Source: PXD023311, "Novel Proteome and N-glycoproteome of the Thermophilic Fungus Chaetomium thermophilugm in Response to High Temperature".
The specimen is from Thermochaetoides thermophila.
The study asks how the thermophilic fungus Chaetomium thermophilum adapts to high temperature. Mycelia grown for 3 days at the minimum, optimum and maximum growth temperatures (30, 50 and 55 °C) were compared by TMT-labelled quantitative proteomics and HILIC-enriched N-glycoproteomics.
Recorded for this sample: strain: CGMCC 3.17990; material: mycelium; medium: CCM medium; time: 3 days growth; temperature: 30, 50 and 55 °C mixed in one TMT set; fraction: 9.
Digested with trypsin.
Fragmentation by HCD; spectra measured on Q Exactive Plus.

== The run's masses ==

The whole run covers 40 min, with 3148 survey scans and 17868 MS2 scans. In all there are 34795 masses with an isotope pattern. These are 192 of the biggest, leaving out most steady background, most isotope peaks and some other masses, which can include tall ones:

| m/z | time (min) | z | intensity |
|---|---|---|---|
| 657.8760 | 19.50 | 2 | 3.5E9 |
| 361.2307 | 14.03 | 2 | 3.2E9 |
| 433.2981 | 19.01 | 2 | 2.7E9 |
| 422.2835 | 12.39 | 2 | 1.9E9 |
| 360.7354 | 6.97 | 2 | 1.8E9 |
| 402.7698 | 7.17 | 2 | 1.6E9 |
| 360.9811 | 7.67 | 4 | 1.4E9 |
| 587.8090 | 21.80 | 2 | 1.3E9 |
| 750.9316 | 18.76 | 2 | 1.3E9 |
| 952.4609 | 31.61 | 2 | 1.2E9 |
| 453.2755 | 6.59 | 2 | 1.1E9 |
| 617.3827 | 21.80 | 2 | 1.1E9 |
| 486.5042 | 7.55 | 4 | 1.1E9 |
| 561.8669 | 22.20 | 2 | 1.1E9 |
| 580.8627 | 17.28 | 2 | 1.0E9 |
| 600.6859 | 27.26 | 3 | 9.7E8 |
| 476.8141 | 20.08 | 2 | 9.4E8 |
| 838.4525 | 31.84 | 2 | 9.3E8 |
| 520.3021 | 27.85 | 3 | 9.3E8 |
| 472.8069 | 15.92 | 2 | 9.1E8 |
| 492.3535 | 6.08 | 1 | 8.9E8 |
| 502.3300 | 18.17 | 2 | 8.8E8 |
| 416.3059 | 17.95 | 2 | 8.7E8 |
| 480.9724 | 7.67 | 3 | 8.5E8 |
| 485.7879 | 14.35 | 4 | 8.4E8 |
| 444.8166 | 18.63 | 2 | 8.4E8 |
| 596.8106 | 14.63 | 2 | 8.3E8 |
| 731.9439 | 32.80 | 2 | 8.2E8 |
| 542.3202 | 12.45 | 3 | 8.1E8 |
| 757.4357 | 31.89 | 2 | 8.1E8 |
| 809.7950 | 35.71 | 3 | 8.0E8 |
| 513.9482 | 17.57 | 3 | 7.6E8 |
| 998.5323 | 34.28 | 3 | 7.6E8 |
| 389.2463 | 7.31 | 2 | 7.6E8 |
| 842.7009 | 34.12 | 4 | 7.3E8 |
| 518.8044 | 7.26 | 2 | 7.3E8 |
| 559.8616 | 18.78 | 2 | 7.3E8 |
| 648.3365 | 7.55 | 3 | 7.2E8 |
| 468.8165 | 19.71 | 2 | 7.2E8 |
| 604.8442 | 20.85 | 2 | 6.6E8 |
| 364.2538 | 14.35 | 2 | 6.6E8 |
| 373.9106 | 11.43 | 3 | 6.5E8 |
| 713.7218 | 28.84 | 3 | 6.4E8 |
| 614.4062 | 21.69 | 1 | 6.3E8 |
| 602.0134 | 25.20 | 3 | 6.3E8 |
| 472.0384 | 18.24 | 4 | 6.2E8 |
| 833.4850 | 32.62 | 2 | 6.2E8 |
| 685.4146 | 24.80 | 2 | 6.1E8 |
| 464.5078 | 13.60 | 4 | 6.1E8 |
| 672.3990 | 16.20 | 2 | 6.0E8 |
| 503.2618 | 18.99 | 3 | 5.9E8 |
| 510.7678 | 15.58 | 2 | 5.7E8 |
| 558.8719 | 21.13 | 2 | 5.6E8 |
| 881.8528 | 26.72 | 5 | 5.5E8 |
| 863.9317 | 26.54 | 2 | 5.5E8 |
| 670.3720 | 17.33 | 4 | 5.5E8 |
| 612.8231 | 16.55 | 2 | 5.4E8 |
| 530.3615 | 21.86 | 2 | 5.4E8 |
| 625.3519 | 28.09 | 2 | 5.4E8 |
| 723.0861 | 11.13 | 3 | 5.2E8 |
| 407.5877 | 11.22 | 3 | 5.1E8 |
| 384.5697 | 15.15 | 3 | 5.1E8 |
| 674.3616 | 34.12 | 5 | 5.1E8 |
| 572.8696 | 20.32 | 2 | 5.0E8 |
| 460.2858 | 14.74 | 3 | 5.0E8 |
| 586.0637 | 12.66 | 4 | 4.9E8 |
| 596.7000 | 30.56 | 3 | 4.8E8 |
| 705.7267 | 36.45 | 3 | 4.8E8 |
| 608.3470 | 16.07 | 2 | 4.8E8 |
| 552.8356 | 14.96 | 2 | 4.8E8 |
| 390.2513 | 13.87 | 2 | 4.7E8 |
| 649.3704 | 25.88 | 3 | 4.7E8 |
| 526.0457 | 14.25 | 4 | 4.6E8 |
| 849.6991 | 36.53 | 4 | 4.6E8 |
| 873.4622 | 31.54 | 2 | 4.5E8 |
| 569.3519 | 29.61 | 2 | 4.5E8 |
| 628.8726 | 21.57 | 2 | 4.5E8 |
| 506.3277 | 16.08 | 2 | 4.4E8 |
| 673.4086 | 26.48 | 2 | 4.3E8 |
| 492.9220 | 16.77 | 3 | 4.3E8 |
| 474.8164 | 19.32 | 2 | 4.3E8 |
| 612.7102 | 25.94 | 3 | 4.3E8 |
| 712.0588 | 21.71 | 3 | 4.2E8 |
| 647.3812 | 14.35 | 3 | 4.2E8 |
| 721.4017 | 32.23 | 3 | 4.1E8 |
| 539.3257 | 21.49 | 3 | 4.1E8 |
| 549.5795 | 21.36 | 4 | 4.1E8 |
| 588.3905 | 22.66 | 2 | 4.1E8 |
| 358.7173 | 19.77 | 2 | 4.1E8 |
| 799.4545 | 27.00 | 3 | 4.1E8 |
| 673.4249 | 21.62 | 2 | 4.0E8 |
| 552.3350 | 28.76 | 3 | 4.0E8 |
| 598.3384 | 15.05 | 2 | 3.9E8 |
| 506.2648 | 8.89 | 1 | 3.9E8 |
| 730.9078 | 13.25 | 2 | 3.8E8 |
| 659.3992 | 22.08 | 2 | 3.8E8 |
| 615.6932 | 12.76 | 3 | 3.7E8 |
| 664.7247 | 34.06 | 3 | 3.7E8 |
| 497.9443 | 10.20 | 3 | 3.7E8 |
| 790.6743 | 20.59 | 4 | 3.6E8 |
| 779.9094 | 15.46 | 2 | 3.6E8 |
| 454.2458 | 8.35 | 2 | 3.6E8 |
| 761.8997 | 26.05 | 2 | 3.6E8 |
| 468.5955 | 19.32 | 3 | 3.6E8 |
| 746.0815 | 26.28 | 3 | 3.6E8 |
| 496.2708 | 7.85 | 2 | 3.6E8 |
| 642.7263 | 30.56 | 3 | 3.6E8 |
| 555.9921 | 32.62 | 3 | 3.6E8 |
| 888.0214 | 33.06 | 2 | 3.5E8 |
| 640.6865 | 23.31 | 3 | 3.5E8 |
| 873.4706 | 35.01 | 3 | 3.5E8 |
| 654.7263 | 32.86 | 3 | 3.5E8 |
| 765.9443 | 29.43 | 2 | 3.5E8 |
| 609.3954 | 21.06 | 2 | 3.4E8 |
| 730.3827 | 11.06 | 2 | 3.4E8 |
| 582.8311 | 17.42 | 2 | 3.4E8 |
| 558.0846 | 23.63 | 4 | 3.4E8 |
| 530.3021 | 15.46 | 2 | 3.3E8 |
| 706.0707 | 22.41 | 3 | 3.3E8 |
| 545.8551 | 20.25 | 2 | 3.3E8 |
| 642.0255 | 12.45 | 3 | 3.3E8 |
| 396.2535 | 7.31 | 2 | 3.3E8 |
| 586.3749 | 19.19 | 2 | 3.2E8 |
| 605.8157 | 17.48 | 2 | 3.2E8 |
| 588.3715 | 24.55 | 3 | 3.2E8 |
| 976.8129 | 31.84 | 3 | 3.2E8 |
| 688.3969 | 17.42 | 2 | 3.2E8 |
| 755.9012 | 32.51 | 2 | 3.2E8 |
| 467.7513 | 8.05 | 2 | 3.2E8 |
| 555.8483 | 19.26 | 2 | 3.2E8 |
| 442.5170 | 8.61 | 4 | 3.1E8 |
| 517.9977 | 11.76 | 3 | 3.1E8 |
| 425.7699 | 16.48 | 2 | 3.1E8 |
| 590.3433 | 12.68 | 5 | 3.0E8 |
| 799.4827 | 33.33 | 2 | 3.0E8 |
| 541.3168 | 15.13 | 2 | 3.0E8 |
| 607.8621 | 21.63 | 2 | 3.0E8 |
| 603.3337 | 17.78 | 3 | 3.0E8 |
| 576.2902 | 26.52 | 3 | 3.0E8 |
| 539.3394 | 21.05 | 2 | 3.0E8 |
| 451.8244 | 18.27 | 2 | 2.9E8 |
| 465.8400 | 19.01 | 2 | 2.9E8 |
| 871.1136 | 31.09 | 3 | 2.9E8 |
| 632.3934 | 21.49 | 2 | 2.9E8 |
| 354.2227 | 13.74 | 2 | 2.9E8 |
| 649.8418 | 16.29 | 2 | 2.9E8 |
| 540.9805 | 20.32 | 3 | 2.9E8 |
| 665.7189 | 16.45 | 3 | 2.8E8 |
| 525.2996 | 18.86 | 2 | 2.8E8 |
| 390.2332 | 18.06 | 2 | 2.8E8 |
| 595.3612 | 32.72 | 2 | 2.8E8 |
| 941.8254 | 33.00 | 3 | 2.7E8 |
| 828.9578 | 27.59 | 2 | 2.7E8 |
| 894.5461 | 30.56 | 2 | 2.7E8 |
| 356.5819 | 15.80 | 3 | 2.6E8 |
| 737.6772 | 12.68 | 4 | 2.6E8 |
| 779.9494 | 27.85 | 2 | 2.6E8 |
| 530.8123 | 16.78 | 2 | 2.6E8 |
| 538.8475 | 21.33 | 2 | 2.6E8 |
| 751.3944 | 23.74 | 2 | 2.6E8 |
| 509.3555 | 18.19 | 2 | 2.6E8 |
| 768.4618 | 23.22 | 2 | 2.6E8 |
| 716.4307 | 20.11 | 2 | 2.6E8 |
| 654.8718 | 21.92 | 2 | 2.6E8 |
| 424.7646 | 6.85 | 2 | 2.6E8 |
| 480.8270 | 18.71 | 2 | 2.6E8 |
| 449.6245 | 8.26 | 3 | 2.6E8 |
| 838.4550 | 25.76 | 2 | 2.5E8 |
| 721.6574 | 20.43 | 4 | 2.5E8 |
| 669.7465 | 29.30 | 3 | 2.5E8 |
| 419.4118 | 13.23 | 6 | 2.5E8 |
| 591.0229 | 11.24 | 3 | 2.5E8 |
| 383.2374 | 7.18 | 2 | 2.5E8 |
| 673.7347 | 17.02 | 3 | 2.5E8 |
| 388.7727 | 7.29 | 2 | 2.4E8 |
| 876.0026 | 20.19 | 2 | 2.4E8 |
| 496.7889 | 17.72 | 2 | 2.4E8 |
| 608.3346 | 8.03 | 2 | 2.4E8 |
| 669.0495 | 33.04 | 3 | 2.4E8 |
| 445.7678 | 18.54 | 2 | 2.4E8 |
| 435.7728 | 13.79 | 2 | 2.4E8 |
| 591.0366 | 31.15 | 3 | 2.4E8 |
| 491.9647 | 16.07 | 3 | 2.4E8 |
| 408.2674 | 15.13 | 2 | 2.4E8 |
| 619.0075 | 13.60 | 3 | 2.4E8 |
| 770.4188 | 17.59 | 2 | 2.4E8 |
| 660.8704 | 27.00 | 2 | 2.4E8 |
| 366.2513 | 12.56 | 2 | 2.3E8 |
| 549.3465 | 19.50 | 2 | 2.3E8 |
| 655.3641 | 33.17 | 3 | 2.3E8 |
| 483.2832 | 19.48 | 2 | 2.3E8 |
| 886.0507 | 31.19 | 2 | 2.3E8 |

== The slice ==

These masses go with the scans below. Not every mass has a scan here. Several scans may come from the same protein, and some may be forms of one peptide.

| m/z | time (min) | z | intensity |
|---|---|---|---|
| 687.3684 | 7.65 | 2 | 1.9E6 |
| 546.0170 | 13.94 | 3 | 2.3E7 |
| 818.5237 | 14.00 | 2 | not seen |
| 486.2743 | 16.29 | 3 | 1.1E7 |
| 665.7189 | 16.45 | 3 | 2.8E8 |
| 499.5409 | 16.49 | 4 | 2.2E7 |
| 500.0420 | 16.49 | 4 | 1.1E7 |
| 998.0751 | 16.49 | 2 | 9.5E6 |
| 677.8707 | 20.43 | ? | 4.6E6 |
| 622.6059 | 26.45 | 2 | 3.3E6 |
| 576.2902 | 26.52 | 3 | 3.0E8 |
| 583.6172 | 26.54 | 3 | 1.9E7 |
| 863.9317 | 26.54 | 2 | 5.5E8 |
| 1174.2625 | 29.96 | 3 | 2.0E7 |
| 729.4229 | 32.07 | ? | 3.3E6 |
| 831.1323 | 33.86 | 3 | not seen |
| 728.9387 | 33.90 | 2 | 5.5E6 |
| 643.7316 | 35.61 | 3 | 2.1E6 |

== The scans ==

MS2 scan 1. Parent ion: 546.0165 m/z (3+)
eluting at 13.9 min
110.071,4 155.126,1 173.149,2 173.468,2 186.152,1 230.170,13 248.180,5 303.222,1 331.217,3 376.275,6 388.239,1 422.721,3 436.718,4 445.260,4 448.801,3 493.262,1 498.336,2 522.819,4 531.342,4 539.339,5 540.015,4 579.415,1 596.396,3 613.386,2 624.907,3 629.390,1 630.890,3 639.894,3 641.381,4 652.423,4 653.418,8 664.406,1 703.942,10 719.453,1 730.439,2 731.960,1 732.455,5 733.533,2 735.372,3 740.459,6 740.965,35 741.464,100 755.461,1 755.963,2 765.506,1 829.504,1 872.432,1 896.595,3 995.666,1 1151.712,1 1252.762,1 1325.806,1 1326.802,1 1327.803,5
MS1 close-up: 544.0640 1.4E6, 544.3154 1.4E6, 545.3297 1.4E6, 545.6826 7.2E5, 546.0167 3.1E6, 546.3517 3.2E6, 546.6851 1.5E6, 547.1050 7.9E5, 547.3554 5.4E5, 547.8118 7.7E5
Matches:
1. [TMT6plex]-TGGPVVYK[TMT6plex]K[TMT6plex] | confident
Peak labels: 230.170 -> intact tag, 653.418 -> y8²⁺, 376.275 -> y1, 641.381 -> b5, 540.015 -> prec-H2O³⁺, 445.260 -> b3, 596.396 -> y6²⁺, 630.890 -> b8²⁺, 448.801 -> y3²⁺, 896.595 -> y3, 331.217 -> b1, 624.907 -> y7²⁺, 498.336 -> y4²⁺, 733.533 -> y2, 613.386 -> a5, 388.239 -> b2, 303.222 -> a1, 995.666 -> y4

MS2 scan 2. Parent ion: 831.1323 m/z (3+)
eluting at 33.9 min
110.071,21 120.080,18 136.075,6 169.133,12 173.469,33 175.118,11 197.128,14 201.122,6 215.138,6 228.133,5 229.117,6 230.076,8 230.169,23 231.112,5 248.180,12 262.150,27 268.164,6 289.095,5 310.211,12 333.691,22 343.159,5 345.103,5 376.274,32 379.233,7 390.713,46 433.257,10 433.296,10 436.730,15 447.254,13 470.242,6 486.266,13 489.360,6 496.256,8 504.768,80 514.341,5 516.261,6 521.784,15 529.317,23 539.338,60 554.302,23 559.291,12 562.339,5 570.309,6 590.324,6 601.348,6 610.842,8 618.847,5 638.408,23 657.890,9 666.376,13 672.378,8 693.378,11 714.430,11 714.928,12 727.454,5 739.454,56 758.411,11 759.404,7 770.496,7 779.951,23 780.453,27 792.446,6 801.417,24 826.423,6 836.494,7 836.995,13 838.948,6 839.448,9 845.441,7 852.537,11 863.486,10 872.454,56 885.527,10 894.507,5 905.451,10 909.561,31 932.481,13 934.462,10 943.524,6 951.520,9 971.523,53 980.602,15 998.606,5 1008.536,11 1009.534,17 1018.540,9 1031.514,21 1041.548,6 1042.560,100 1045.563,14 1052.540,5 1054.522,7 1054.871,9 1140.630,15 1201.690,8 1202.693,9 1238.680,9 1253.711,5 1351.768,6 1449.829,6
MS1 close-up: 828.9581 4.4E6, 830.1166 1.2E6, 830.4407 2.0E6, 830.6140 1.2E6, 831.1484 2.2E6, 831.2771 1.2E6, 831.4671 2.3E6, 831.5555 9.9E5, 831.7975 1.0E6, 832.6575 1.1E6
Matches:
1. [TMT6plex]-DVDLEAVAPVLC[Carbamidomethyl]AGITVYK[TMT6plex] | confident
Peak labels: 1042.560 -> b8, 539.338 -> y2, 872.454 -> b6, 739.454 -> y4, 971.523 -> b7, 376.274 -> y1, 909.561 -> y6, 801.417 -> b5, 638.408 -> y3, 230.169 -> intact tag, 980.602 -> y7, 1140.630 -> y8, 559.291 -> b3, 310.211 -> int PVL, 852.537 -> y5, 1238.680 -> b10, 672.378 -> b4, 1351.768 -> b11, 470.242 -> int PVLC[Carbamidomethyl], 136.075 -> immonium Y, 943.524 -> a7, 1449.829 -> y11, 268.164 -> int VAP, 289.095 -> int C[Carbamidomethyl]AG, 618.847 -> y9-NH3²⁺, 1253.711 -> y9

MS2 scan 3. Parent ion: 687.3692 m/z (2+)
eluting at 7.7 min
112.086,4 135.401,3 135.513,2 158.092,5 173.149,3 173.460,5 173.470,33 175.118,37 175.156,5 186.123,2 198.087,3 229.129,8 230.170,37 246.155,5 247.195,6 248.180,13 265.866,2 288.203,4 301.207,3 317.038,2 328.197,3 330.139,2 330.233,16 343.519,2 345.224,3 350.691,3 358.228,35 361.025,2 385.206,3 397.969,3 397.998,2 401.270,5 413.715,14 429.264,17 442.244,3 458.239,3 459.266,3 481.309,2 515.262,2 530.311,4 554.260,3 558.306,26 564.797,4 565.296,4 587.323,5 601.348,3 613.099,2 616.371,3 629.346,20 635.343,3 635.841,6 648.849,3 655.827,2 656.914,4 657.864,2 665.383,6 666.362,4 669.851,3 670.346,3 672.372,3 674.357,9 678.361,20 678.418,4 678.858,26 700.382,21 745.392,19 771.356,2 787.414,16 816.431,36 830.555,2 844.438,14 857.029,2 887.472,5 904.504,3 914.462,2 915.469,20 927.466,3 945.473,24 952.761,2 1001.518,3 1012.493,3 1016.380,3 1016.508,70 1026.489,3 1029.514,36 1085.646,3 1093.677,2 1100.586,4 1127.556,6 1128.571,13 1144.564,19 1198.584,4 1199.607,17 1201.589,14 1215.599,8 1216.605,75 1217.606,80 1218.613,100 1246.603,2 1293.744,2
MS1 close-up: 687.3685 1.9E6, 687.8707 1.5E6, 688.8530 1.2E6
Matches:
1. [TMT6plex]-QAEAASGANVAR | confident
Peak labels: 1016.508 -> y11, 230.170 -> intact tag, 175.118 -> y1, 816.431 -> y9, 1029.514 -> b9, 358.228 -> b1, 558.306 -> b3, 678.858 -> prec-NH3²⁺, 945.473 -> y10, 700.382 -> b5, 915.469 -> b8, 678.361 -> prec-H2O²⁺, 629.346 -> b4, 745.392 -> y8, 1199.607 -> b11, 429.264 -> b2, 330.233 -> a1, 787.414 -> b6, 844.438 -> b7, 1128.571 -> b10, 674.357 -> y7, 229.129 -> y2-NH3, 887.472 -> a8, 158.092 -> y1-NH3, 246.155 -> y2, 401.270 -> a2, 587.323 -> y6, 112.086 -> immonium R-NH3, 1100.586 -> a10, 601.348 -> a4, 459.266 -> y4, 1001.518 -> a9, 442.244 -> y4-NH3, 328.197 -> y3-NH3, 927.466 -> y10-H2O, 1012.493 -> b9-NH3, 345.224 -> y3, 330.139 -> int SGAN

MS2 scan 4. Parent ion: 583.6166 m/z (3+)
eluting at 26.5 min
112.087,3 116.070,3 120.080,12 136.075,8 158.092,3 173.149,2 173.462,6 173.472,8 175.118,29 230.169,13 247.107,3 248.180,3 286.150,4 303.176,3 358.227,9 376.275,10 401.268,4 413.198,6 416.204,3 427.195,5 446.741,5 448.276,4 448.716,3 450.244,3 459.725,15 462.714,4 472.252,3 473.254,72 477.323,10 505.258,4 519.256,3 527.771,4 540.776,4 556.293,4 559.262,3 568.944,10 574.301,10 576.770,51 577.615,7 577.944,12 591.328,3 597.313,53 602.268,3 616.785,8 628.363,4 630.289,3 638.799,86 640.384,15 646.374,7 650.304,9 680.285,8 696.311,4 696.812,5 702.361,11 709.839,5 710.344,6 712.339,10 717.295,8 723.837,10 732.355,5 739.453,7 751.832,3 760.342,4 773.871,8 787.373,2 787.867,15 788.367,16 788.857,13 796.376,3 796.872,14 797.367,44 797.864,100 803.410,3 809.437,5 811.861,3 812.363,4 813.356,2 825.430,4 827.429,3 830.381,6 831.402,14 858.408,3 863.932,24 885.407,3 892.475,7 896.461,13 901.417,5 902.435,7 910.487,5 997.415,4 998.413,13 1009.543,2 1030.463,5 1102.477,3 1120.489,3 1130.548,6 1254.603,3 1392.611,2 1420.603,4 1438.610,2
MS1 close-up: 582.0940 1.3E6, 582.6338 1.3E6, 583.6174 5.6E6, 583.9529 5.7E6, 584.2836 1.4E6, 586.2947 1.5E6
Matches:
1. [TMT6plex]-QDTQEAIDFFQR with a sodium ion in place of a proton (+21.982 Da) (unlocalised) | fairly confident
Peak labels: 638.799 -> y10²⁺, 473.254 -> b2, 597.313 -> y4, 175.118 -> y1, 230.169 -> intact tag, 896.461 -> y7, 577.944 -> prec-NH3³⁺, 120.080 -> immonium F, 702.361 -> b4, 574.301 -> b3, 712.339 -> y5, 358.227 -> b1, 577.615 -> prec-H2O³⁺, 696.812 -> y11²⁺ M+1, 1030.463 -> y8-NH3, 825.430 -> y6, 696.311 -> y11²⁺, 286.150 -> y2-NH3, 556.293 -> b3-H2O, 112.087 -> immonium R-NH3, 158.092 -> y1-NH3, 630.289 -> y10-NH3²⁺, 303.176 -> y2, 450.244 -> y3

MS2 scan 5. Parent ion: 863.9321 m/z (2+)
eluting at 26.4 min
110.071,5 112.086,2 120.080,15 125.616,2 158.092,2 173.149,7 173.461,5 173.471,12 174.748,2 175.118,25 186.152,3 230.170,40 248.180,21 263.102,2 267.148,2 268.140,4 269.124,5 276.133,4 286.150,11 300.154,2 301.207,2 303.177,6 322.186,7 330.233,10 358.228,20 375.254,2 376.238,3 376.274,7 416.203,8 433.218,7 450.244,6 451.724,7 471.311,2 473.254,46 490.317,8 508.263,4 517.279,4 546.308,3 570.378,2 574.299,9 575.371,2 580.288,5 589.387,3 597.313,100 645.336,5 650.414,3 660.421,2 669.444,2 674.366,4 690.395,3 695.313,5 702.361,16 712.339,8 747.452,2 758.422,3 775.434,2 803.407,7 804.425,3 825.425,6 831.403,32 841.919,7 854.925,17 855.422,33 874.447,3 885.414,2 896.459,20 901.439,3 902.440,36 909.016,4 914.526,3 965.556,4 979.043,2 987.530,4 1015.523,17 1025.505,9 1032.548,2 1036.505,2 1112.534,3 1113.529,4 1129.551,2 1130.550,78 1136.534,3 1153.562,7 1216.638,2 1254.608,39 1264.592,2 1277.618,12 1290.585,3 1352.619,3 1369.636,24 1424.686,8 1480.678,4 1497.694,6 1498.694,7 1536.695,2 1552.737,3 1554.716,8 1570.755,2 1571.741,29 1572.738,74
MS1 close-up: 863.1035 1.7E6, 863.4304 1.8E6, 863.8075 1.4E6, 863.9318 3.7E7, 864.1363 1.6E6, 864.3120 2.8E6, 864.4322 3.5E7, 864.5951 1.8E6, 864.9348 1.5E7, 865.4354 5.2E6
Against scan 4, this peptide measures about 21.98 Da lighter. The peaks in common include that scan's b4, y1, y2, y3, y4, y5, y6 and y7.
Matches:
1. [TMT6plex]-QDTQEAIDFFQR | confident
Peak labels: 597.313 -> y4, 1130.550 -> b8, 473.254 -> b2, 230.170 -> intact tag, 1254.608 -> y10, 902.440 -> b6, 855.422 -> prec-NH3²⁺, 831.403 -> b5, 175.118 -> y1, 1369.636 -> y11, 896.459 -> y7, 358.228 -> b1, 1015.523 -> b7, 854.925 -> prec-H2O²⁺, 702.361 -> b4, 120.080 -> immonium F, 1277.618 -> b9, 286.150 -> y2-NH3, 330.233 -> a1, 1025.505 -> y8, 574.299 -> b3, 712.339 -> y5, 1424.686 -> b10, 433.218 -> y3-NH3, 1153.562 -> y9, 803.407 -> a5, 450.244 -> y3, 825.425 -> y6, 303.177 -> y2, 695.313 -> y5-NH3, 580.288 -> y4-NH3, 1113.529 -> b8-NH3, 674.366 -> a4, 276.133 -> int FQ, 987.530 -> a7, 1112.534 -> b8-H2O, 1552.737 -> b11, 1352.619 -> y11-NH3, 1136.534 -> y9-NH3, 546.308 -> a3, 874.447 -> a6, 300.154 -> int AID, 158.092 -> y1-NH3, 885.414 -> b6-NH3, 112.086 -> immonium R-NH3, 263.102 -> int DF

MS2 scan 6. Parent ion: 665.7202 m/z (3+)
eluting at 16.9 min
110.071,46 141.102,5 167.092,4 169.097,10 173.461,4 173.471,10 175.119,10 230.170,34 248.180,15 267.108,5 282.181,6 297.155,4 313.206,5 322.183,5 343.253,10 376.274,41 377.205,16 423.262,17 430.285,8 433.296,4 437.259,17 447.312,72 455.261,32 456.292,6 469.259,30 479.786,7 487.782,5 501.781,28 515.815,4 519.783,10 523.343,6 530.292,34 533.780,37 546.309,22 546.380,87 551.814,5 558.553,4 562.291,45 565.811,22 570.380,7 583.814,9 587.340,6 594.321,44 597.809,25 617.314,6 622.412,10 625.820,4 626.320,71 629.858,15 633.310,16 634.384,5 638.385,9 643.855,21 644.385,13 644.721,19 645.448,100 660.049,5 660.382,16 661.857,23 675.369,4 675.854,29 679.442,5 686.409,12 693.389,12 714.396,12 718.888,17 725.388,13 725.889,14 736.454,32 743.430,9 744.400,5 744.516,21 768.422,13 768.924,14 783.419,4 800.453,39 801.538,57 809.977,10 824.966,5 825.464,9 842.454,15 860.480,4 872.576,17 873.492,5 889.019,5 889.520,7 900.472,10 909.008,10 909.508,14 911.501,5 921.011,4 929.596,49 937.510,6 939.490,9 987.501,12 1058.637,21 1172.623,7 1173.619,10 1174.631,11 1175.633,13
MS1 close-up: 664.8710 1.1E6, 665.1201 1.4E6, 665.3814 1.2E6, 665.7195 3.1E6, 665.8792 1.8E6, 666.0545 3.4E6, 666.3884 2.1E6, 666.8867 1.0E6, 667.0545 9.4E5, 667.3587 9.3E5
Matches:
1. [TMT6plex]-M[Oxidation]PLVGGHEGAGVVVAK[TMT6plex] | confident
Peak labels: 645.448 -> y4, 546.380 -> y3, 447.312 -> y2, 626.320 -> b11²⁺, 801.538 -> y6, 929.596 -> y8, 110.071 -> immonium H, 562.291 -> b9²⁺, 376.274 -> y1, 800.453 -> b6, 533.780 -> b8²⁺, 230.170 -> intact tag, 736.454 -> b6-CH4SO, 469.259 -> b7²⁺, 675.854 -> b12²⁺, 597.809 -> b10²⁺, 1058.637 -> y9, 744.516 -> y5, 644.721 -> prec-CH4SO³⁺ M+1, 872.576 -> y7, 377.205 -> b1, 725.889 -> b13²⁺ M+1, 644.385 -> prec-CH4SO³⁺, 725.388 -> b13²⁺, 686.409 -> b4, 809.977 -> y15²⁺, 622.412 -> b4-CH4SO, 743.430 -> b5, 430.285 -> y2-NH3, 937.510 -> b7, 587.340 -> b3, 617.314 -> b11-H2O²⁺, 523.343 -> b3-CH4SO, 660.049 -> prec-NH3³⁺, 267.108 -> int HE
Probably mixed in: [TMT6plex]-STQPAQPAIVSSTSNFSRPPK[TMT6plex] [z=4] - 546.309 -> b3, 570.380 -> y3, 714.396 -> b5, 842.454 -> b6

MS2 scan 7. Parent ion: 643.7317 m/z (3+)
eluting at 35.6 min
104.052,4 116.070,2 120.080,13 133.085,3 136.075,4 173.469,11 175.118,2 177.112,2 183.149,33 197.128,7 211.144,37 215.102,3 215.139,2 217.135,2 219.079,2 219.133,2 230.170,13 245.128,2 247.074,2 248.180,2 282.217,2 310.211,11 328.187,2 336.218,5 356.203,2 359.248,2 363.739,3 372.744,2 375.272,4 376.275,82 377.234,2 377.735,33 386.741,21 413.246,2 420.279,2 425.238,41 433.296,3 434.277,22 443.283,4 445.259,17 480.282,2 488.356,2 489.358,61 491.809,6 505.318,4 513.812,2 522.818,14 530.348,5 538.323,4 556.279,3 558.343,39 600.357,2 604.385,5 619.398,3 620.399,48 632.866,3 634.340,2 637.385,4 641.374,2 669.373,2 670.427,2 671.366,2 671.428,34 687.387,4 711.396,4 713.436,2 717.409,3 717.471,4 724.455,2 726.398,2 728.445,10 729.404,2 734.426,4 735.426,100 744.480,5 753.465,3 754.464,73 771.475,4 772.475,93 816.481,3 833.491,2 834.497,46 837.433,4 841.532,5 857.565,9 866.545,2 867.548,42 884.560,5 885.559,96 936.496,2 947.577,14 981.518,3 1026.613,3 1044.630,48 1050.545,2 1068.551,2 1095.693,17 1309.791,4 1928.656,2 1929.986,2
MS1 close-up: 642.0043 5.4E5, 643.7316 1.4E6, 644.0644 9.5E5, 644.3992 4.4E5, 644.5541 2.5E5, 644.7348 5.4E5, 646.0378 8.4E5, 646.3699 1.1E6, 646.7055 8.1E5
Matches:
1. [TMT6plex]-SQILTLPLVDMLK[TMT6plex] | confident
Peak labels: 735.426 -> y4, 885.559 -> b6, 772.475 -> b5, 376.275 -> y1, 754.464 -> b5-H2O, 489.358 -> y2, 620.399 -> y3, 1044.630 -> y7, 834.497 -> y5, 867.548 -> b6-H2O, 425.238 -> int PLVD, 558.343 -> b3, 211.144 -> int LP, 671.428 -> b4, 183.149 -> int LP-CO, 445.259 -> b2, 1095.693 -> b8, 947.577 -> y6, 522.818 -> y7²⁺, 230.170 -> intact tag, 310.211 -> int PLV, 857.565 -> a6, 197.128 -> int LT-H2O, 530.348 -> a3, 744.480 -> a5, 1309.791 -> b10, 104.052 -> immonium M, 816.481 -> y5-H2O, 556.279 -> int PLVDM, 215.102 -> int VD, 717.409 -> y4-H2O, 1026.613 -> y7-H2O, 219.079 -> int DM-CO, 328.187 -> int LVD, 215.139 -> int LT, 359.248 -> y1-NH3, 513.812 -> y7-H2O²⁺, 247.074 -> int DM

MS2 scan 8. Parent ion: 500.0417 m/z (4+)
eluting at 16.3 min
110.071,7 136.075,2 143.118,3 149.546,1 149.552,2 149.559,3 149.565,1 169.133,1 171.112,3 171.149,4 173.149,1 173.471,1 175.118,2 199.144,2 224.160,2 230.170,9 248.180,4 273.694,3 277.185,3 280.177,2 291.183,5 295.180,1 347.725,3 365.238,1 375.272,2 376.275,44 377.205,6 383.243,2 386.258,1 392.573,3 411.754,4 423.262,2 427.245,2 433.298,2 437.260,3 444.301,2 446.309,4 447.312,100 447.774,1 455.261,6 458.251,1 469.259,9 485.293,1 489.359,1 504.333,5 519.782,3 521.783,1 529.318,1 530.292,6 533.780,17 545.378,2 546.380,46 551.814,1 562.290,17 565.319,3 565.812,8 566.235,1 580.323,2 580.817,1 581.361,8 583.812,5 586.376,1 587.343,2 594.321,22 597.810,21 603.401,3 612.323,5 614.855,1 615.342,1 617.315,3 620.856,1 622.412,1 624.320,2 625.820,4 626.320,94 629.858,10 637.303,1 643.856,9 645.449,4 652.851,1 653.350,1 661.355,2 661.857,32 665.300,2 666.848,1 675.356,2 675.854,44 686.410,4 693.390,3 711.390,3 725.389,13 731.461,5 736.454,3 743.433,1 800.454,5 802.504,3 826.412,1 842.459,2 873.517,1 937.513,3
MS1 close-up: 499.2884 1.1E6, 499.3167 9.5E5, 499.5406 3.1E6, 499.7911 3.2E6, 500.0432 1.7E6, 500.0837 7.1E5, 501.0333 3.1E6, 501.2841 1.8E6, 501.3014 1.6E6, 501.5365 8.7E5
Matches:
1. [TMT6plex]-M[Oxidation]PLVGGHEGAGVVVAK[TMT6plex] via the M+2 peak | confident
Peak labels: 447.312 -> y2, 626.320 -> b11²⁺, 546.380 -> y3, 376.275 -> y1, 675.854 -> b12²⁺, 597.810 -> b10²⁺, 533.780 -> b8²⁺, 562.290 -> b9²⁺, 725.389 -> b13²⁺, 469.259 -> b7²⁺, 230.170 -> intact tag, 110.071 -> immonium H, 377.205 -> b1, 800.454 -> b6, 171.149 -> int VV-CO, 645.449 -> y4, 686.410 -> b4, 617.315 -> b11-H2O²⁺, 736.454 -> b6-CH4SO, 143.118 -> int VA-CO, 273.694 -> y3²⁺, 171.112 -> int VA, 937.513 -> b7, 224.160 -> y2²⁺, 199.144 -> int VV, 587.343 -> b3, 666.848 -> b12-H2O²⁺, 743.433 -> b5, 622.412 -> b4-CH4SO, 873.517 -> b7-CH4SO

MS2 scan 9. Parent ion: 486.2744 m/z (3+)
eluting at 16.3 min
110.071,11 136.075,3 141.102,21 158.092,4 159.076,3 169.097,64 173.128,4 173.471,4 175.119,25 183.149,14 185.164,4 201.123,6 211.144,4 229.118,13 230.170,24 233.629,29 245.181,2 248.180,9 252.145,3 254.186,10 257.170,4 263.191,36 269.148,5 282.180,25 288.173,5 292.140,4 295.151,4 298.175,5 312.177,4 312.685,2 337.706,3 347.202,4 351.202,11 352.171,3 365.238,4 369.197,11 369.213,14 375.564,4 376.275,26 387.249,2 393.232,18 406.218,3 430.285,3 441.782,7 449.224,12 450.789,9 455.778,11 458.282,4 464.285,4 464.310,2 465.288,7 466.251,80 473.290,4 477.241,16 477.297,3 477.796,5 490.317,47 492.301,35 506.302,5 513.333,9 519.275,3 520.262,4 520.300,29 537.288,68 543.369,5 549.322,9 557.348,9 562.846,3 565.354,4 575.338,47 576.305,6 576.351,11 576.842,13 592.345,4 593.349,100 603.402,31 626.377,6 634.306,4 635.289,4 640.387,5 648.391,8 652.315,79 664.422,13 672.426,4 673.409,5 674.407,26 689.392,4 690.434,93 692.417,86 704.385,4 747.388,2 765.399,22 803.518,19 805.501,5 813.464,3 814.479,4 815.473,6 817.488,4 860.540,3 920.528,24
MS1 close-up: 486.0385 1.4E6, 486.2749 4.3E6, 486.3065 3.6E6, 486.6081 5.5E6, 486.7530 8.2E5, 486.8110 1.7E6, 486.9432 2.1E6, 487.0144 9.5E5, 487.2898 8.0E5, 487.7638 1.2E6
Matches:
1. [TMT6plex]-YVTVIDAPGHR | confident
Peak labels: 593.349 -> b3, 692.417 -> b4, 466.251 -> y4, 652.315 -> y6, 537.288 -> y5, 169.097 -> int AP, 575.338 -> b3-H2O, 492.301 -> b2, 233.629 -> y4²⁺, 674.407 -> b4-H2O, 175.119 -> y1, 230.170 -> intact tag, 920.528 -> b6, 765.399 -> y7, 141.102 -> int AP-CO, 393.232 -> b1, 229.118 -> int ID, 664.422 -> a4, 449.224 -> y4-NH3, 110.071 -> immonium H, 369.197 -> y3, 201.123 -> int VT, 805.501 -> b5, 269.148 -> y5²⁺, 565.354 -> a3, 173.128 -> int VT-CO, 292.140 -> int PGH, 312.177 -> y2, 634.306 -> y6-H2O, 635.289 -> y6-NH3, 365.238 -> a1, 295.151 -> y2-NH3, 158.092 -> y1-NH3, 520.262 -> y5-NH3, 136.075 -> immonium Y, 352.171 -> y3-NH3, 464.310 -> a2, 747.388 -> y7-H2O

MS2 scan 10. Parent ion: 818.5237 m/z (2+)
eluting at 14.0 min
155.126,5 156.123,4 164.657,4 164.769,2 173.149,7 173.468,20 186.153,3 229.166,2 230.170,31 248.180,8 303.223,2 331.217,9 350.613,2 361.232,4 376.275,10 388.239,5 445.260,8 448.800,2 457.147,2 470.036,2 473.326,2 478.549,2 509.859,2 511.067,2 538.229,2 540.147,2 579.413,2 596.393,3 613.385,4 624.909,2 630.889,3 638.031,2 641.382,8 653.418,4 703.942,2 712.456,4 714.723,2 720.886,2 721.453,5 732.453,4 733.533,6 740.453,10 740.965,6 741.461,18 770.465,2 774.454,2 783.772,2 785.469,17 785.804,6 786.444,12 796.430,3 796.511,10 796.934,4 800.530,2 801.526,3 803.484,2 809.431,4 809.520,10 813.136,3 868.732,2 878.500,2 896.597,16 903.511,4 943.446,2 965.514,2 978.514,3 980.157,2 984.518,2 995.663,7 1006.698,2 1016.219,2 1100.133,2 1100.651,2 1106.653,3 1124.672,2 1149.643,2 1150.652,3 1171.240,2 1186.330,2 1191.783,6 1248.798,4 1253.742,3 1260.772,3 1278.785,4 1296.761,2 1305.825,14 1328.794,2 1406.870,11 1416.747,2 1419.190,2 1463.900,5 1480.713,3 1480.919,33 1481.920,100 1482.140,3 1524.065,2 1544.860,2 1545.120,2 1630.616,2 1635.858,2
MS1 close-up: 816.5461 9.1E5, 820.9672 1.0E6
The same neutral mass as scan 1, in a different charge state and at about the same time. Shared peaks include scan 1's b8²⁺, y1, y2, y3, y4, y6²⁺, y7²⁺ and y8²⁺.
Matches:
1. [TMT6plex]-TGGPVVYK[TMT6plex]K[TMT6plex] | confident
Peak labels: 230.170 -> intact tag, 896.597 -> y3, 1305.825 -> y8, 376.275 -> y1, 809.520 -> prec-H2O²⁺, 740.453 -> b6, 331.217 -> b1, 641.382 -> b5, 445.260 -> b3, 995.663 -> y4, 1191.783 -> y6, 733.533 -> y2, 388.239 -> b2, 613.385 -> a5, 903.511 -> b7, 712.456 -> a6, 653.418 -> y8²⁺, 1248.798 -> y7, 1260.772 -> b8, 630.889 -> b8²⁺, 596.393 -> y6²⁺, 303.223 -> a1, 624.909 -> y7²⁺

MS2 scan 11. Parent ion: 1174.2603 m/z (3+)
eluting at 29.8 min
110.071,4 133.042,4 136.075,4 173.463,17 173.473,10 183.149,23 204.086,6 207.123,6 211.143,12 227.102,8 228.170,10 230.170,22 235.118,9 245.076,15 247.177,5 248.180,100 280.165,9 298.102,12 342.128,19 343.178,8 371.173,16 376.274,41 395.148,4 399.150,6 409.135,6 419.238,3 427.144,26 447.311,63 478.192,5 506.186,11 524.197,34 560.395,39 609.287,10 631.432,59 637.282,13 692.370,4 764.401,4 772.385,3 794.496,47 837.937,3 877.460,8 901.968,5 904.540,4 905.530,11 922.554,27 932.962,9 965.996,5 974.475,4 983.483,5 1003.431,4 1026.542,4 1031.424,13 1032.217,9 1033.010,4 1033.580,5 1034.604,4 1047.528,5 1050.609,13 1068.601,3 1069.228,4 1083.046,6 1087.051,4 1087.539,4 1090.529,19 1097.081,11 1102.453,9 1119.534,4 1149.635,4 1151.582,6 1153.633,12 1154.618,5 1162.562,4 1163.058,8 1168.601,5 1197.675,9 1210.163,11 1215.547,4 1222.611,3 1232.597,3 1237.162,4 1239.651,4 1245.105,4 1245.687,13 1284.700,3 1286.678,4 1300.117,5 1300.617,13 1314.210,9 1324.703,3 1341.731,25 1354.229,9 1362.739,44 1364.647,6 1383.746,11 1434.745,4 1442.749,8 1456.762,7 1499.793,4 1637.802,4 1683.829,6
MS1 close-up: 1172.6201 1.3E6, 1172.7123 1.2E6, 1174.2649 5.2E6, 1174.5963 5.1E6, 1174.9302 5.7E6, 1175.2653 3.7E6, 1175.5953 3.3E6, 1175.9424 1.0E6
Matches: unassigned

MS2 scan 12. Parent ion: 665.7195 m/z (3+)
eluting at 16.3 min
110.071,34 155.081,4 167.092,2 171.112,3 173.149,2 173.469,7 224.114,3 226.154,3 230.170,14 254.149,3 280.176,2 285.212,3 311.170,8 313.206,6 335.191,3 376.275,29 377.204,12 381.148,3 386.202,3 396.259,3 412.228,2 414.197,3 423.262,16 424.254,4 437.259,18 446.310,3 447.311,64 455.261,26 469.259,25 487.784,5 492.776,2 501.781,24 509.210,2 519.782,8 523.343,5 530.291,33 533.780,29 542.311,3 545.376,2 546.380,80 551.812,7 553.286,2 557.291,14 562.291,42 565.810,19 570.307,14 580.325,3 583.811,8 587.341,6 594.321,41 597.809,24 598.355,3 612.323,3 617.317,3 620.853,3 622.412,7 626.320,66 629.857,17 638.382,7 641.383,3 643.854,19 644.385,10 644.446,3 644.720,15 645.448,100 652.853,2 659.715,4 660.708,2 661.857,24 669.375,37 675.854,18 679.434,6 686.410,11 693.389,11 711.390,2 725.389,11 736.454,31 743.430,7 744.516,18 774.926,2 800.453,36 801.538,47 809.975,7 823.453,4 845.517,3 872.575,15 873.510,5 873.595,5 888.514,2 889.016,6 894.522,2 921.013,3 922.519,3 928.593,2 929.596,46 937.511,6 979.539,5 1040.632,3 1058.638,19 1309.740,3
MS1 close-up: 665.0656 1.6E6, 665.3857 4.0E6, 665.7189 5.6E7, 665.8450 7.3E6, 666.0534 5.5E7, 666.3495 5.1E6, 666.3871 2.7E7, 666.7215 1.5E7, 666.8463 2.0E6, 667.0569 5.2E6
Same precursor as scan 6. Shared peaks include that scan's y3, y4, y5, y6, y7, y8, y9 and y15²⁺.
Matches:
1. [TMT6plex]-M[Oxidation]PLVGGHEGAGVVVAK[TMT6plex] | confident
Peak labels: 645.448 -> y4, 546.380 -> y3, 626.320 -> b11²⁺, 447.311 -> y2, 801.538 -> y6, 929.596 -> y8, 562.291 -> b9²⁺, 800.453 -> b6, 110.071 -> immonium H, 736.454 -> b6-CH4SO, 533.780 -> b8²⁺, 376.275 -> y1, 469.259 -> b7²⁺, 597.809 -> b10²⁺, 1058.638 -> y9, 744.516 -> y5, 675.854 -> b12²⁺, 872.575 -> y7, 644.720 -> prec-CH4SO³⁺ M+1, 230.170 -> intact tag, 377.204 -> b1, 686.410 -> b4, 725.389 -> b13²⁺, 644.385 -> prec-CH4SO³⁺, 622.412 -> b4-CH4SO, 743.430 -> b5, 809.975 -> y15²⁺, 587.341 -> b3, 937.511 -> b7, 679.434 -> b5-CH4SO, 523.343 -> b3-CH4SO, 873.510 -> b7-CH4SO, 424.254 -> int PLVGG, 659.715 -> prec-H2O³⁺, 598.355 -> y10²⁺, 381.148 -> int GGHE, 1040.632 -> y9-H2O, 617.317 -> b11-H2O²⁺, 1309.740 -> y12, 171.112 -> int VA, 774.926 -> b14²⁺, 553.286 -> b9-H2O²⁺

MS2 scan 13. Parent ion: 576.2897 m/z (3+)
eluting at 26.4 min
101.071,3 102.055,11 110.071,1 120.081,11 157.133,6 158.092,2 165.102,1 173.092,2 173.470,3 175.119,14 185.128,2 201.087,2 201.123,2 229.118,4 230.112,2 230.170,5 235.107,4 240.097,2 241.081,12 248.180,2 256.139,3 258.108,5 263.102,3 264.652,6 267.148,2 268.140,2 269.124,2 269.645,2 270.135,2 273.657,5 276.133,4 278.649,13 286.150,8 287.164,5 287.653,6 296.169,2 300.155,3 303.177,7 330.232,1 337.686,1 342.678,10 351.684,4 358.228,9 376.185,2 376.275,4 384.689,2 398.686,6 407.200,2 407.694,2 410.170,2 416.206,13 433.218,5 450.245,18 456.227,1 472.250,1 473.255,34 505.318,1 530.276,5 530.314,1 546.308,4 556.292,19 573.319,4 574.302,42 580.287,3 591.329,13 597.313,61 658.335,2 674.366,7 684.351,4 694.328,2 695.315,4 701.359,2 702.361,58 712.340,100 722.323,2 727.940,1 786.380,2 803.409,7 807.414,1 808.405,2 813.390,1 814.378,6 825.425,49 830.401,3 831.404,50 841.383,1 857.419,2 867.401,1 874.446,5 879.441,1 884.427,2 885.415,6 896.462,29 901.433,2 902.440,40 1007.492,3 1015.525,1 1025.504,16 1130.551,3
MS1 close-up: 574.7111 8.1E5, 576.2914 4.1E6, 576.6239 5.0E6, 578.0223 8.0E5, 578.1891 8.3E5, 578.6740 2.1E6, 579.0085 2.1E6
The same neutral mass as scan 5, at another charge and at about the same time. Recurring here: scan 5's y1, y2, y3, y4, y5, y6, y7 and y8.
Matches:
1. [TMT6plex]-QDTQEAIDFFQR | confident
Peak labels: 712.340 -> y5, 597.313 -> y4, 702.361 -> b4, 831.404 -> b5, 825.425 -> y6, 574.302 -> b3, 902.440 -> b6, 473.255 -> b2, 896.462 -> y7, 556.292 -> b3-H2O, 450.245 -> y3, 1025.504 -> y8, 175.119 -> y1, 120.081 -> immonium F, 102.055 -> immonium E, 358.228 -> b1, 286.150 -> y2-NH3, 803.409 -> a5, 674.366 -> a4, 303.177 -> y2, 157.133 -> int AI-CO, 885.415 -> b6-NH3, 814.378 -> b5-NH3, 433.218 -> y3-NH3, 874.446 -> a6, 258.108 -> int QE, 230.170 -> intact tag, 235.107 -> int DF-CO, 695.315 -> y5-NH3, 276.133 -> int FQ, 684.351 -> b4-H2O, 546.308 -> a3, 229.118 -> int ID, 101.071 -> immonium Q, 263.102 -> int DF, 1007.492 -> y8-H2O, 1130.551 -> b8, 580.287 -> y4-NH3, 300.155 -> int AID, 694.328 -> y5-H2O, 201.087 -> int EA, 185.128 -> int AI, 230.112 -> int TQ, 376.185 -> int IDF, 808.405 -> y6-NH3, 158.092 -> y1-NH3, 410.170 -> int DFF, 173.092 -> int EA-CO, 240.097 -> int QE-H2O, 884.427 -> b6-H2O, 201.123 -> int ID-CO, 330.232 -> a1, 813.390 -> b5-H2O, 1015.525 -> b7, 456.227 -> b2-NH3, 807.414 -> y6-H2O, 879.441 -> y7-NH3

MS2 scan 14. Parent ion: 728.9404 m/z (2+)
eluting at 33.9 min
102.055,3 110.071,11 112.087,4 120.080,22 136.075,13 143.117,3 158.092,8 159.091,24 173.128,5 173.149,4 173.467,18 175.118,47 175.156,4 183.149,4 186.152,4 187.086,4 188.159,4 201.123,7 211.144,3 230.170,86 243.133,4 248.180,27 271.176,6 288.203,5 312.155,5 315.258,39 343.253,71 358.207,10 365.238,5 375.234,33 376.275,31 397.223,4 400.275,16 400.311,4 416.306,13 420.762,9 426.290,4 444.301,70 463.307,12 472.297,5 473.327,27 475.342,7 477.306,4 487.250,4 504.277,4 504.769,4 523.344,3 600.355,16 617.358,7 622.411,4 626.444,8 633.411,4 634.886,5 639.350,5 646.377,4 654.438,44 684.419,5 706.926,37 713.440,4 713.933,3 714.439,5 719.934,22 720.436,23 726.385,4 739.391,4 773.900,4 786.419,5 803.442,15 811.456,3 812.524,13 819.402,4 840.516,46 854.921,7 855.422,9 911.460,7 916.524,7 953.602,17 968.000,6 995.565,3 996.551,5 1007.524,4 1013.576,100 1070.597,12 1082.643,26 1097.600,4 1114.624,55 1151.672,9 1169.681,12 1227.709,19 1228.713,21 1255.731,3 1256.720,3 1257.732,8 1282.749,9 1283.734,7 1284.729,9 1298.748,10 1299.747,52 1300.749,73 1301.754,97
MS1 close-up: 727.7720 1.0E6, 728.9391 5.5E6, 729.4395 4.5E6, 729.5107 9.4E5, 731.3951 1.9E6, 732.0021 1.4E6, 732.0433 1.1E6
Matches:
1. [TMT6plex]-LTPLWLESLR | confident
Peak labels: 1013.576 -> y8, 230.170 -> intact tag, 343.253 -> b1, 444.301 -> b2, 1114.624 -> y9, 175.118 -> y1, 840.516 -> b5, 654.438 -> b4, 315.258 -> a1, 375.234 -> y3, 1082.643 -> b7, 159.091 -> immonium W, 720.436 -> prec-H2O²⁺ M+1, 719.934 -> prec-H2O²⁺, 953.602 -> b6, 803.442 -> y6, 812.524 -> a5, 416.306 -> a2, 1169.681 -> b8, 358.207 -> y3-NH3, 1151.672 -> b8-H2O, 1282.749 -> b9, 158.092 -> y1-NH3, 626.444 -> a4, 201.123 -> int SL, 617.358 -> y5, 916.524 -> y7, 271.176 -> y2-NH3, 288.203 -> y2, 639.350 -> int PLWLE, 173.128 -> int SL-CO, 996.551 -> y8-NH3, 786.419 -> y6-NH3, 487.250 -> y4-NH3, 183.149 -> int PL-CO, 426.290 -> b2-H2O, 112.087 -> immonium R-NH3, 504.277 -> y4, 243.133 -> int LE, 1097.600 -> y9-NH3, 726.385 -> int PLWLES, 397.223 -> int PLW, 523.344 -> b3-H2O, 995.565 -> y8-H2O, 102.055 -> immonium E, 211.144 -> int PL

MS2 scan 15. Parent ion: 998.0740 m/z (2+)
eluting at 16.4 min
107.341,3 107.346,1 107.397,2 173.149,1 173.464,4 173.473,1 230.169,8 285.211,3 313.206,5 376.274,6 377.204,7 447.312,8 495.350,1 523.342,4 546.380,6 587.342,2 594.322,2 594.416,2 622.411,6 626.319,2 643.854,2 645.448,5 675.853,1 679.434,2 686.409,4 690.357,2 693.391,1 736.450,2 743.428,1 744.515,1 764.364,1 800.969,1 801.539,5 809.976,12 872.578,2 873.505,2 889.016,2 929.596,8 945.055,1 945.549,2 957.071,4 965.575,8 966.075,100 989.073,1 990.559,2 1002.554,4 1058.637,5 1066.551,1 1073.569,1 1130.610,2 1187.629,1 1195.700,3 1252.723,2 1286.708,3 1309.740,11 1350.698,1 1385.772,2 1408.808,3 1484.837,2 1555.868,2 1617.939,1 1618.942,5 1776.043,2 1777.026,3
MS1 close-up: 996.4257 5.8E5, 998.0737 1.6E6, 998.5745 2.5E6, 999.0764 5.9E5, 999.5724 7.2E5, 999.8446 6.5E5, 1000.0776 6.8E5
The same neutral mass as scan 12, at another charge and at about the same time. Shared peaks include that scan's y4, y5, y6, y7, y8, y9, y12 and y15²⁺.
Matches:
1. [TMT6plex]-M[Oxidation]PLVGGHEGAGVVVAK[TMT6plex] | confident
Peak labels: 966.075 -> prec-CH4SO²⁺, 809.976 -> y15²⁺, 1309.740 -> y12, 929.596 -> y8, 447.312 -> y2, 230.169 -> intact tag, 377.204 -> b1, 622.411 -> b4-CH4SO, 546.380 -> y3, 376.274 -> y1, 1618.942 -> y15, 645.448 -> y4, 801.539 -> y6, 1058.637 -> y9, 523.342 -> b3-CH4SO, 1002.554 -> b8-CH4SO, 686.409 -> b4, 1408.808 -> y13, 1286.708 -> b12-CH4SO, 1195.700 -> y10, 1252.723 -> y11, 1385.772 -> b13-CH4SO, 679.434 -> b5-CH4SO, 587.342 -> b3, 626.319 -> b11²⁺, 1130.610 -> b10-CH4SO, 872.578 -> y7, 736.450 -> b6-CH4SO, 1484.837 -> b14-CH4SO, 1555.868 -> b15-CH4SO, 989.073 -> prec-H2O²⁺, 1187.629 -> b11-CH4SO, 744.515 -> y5, 743.428 -> b5, 1350.698 -> b12, 800.969 -> y15-H2O²⁺, 1066.551 -> b8, 675.853 -> b12²⁺

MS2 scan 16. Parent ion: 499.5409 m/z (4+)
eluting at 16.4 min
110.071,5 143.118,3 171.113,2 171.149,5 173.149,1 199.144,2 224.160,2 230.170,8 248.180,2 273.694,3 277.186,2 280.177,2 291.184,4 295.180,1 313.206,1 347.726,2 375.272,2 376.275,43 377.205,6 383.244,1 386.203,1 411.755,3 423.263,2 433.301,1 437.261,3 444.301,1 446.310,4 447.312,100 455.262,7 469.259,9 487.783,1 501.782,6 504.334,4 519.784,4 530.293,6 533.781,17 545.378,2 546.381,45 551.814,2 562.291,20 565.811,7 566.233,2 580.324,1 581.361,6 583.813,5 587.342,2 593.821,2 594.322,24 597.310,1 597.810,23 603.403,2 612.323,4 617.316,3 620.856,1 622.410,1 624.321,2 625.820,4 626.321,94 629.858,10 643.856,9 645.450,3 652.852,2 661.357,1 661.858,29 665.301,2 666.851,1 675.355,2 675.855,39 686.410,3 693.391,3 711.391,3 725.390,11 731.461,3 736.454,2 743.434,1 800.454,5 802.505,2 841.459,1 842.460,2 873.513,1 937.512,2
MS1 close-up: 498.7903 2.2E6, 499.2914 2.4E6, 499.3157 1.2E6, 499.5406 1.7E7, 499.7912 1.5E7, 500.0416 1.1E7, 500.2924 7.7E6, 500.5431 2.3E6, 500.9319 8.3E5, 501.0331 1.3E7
The same neutral mass as scan 15, in a different charge state and at about the same time. Shared peaks include scan 15's b4, b5, b11²⁺, b12²⁺, y1, y2, y3 and y4.
Matches:
1. [TMT6plex]-M[Oxidation]PLVGGHEGAGVVVAK[TMT6plex] | confident
Peak labels: 447.312 -> y2, 626.321 -> b11²⁺, 546.381 -> y3, 376.275 -> y1, 675.855 -> b12²⁺, 597.810 -> b10²⁺, 562.291 -> b9²⁺, 533.781 -> b8²⁺, 725.390 -> b13²⁺, 469.259 -> b7²⁺, 230.170 -> intact tag, 377.205 -> b1, 110.071 -> immonium H, 171.149 -> int VV-CO, 800.454 -> b6, 645.450 -> y4, 617.316 -> b11-H2O²⁺, 143.118 -> int VA-CO, 686.410 -> b4, 273.694 -> y3²⁺, 171.113 -> int VA, 587.342 -> b3, 736.454 -> b6-CH4SO, 937.512 -> b7, 199.144 -> int VV, 224.160 -> y2²⁺, 666.851 -> b12-H2O²⁺, 622.410 -> b4-CH4SO, 743.434 -> b5, 873.513 -> b7-CH4SO

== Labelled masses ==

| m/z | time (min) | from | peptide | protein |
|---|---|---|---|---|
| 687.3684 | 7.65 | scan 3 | [TMT6plex]-QAEAASGANVAR | LAA1-like C-terminal TPR repeats domain-containing protein (G0S6W2) |
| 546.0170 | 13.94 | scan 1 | [TMT6plex]-TGGPVVYK[TMT6plex]K[TMT6plex] | alcohol dehydrogenase (G0RXX4) |
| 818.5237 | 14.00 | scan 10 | [TMT6plex]-TGGPVVYK[TMT6plex]K[TMT6plex] | alcohol dehydrogenase (G0RXX4) |
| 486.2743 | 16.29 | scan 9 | [TMT6plex]-YVTVIDAPGHR | Elongation factor 1-alpha (G0S136) |
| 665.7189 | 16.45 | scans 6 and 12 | [TMT6plex]-M[Oxidation]PLVGGHEGAGVVVAK[TMT6plex] | alcohol dehydrogenase (G0RXX4) |
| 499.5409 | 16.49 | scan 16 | [TMT6plex]-M[Oxidation]PLVGGHEGAGVVVAK[TMT6plex] | alcohol dehydrogenase (G0RXX4) |
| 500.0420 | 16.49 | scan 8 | [TMT6plex]-M[Oxidation]PLVGGHEGAGVVVAK[TMT6plex] via the M+2 peak | alcohol dehydrogenase (G0RXX4) |
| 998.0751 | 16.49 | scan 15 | [TMT6plex]-M[Oxidation]PLVGGHEGAGVVVAK[TMT6plex] | alcohol dehydrogenase (G0RXX4) |
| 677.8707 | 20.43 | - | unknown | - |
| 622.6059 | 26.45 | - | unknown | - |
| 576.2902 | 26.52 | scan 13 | [TMT6plex]-QDTQEAIDFFQR | alcohol dehydrogenase (G0RXX4) |
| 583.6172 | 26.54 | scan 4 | [TMT6plex]-QDTQEAIDFFQR, carrying a sodium ion in place of a proton (+21.982 Da) at an undetermined site | alcohol dehydrogenase (G0RXX4) |
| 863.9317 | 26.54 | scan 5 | [TMT6plex]-QDTQEAIDFFQR | alcohol dehydrogenase (G0RXX4) |
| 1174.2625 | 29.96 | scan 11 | unknown | - |
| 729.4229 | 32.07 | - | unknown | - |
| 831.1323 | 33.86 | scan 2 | [TMT6plex]-DVDLEAVAPVLC[Carbamidomethyl]AGITVYK[TMT6plex] | alcohol dehydrogenase (G0RXX4) |
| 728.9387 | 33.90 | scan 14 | [TMT6plex]-LTPLWLESLR | LAA1-like C-terminal TPR repeats domain-containing protein (G0S6W2) |
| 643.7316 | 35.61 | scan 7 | [TMT6plex]-SQILTLPLVDMLK[TMT6plex] | LAA1-like C-terminal TPR repeats domain-containing protein (G0S6W2) |

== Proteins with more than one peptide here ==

- Scans 1, 2, 4, 5, 6, 8, 10, 12, 13, 15 and 16: 4 peptides of alcohol dehydrogenase (CTHT_0004620, G0RXX4, Chaetomium thermophilum). These scans cover residues 18-26, 64-79, 146-164 and 305-316 of its 353 residues.
- Scans 3, 7 and 14: 3 peptides of LAA1-like C-terminal TPR repeats domain-containing protein (CTHT_0027080, G0S6W2, Chaetomium thermophilum). These scans cover residues 335-347, 1514-1523 and 2050-2061 of its 2077 residues.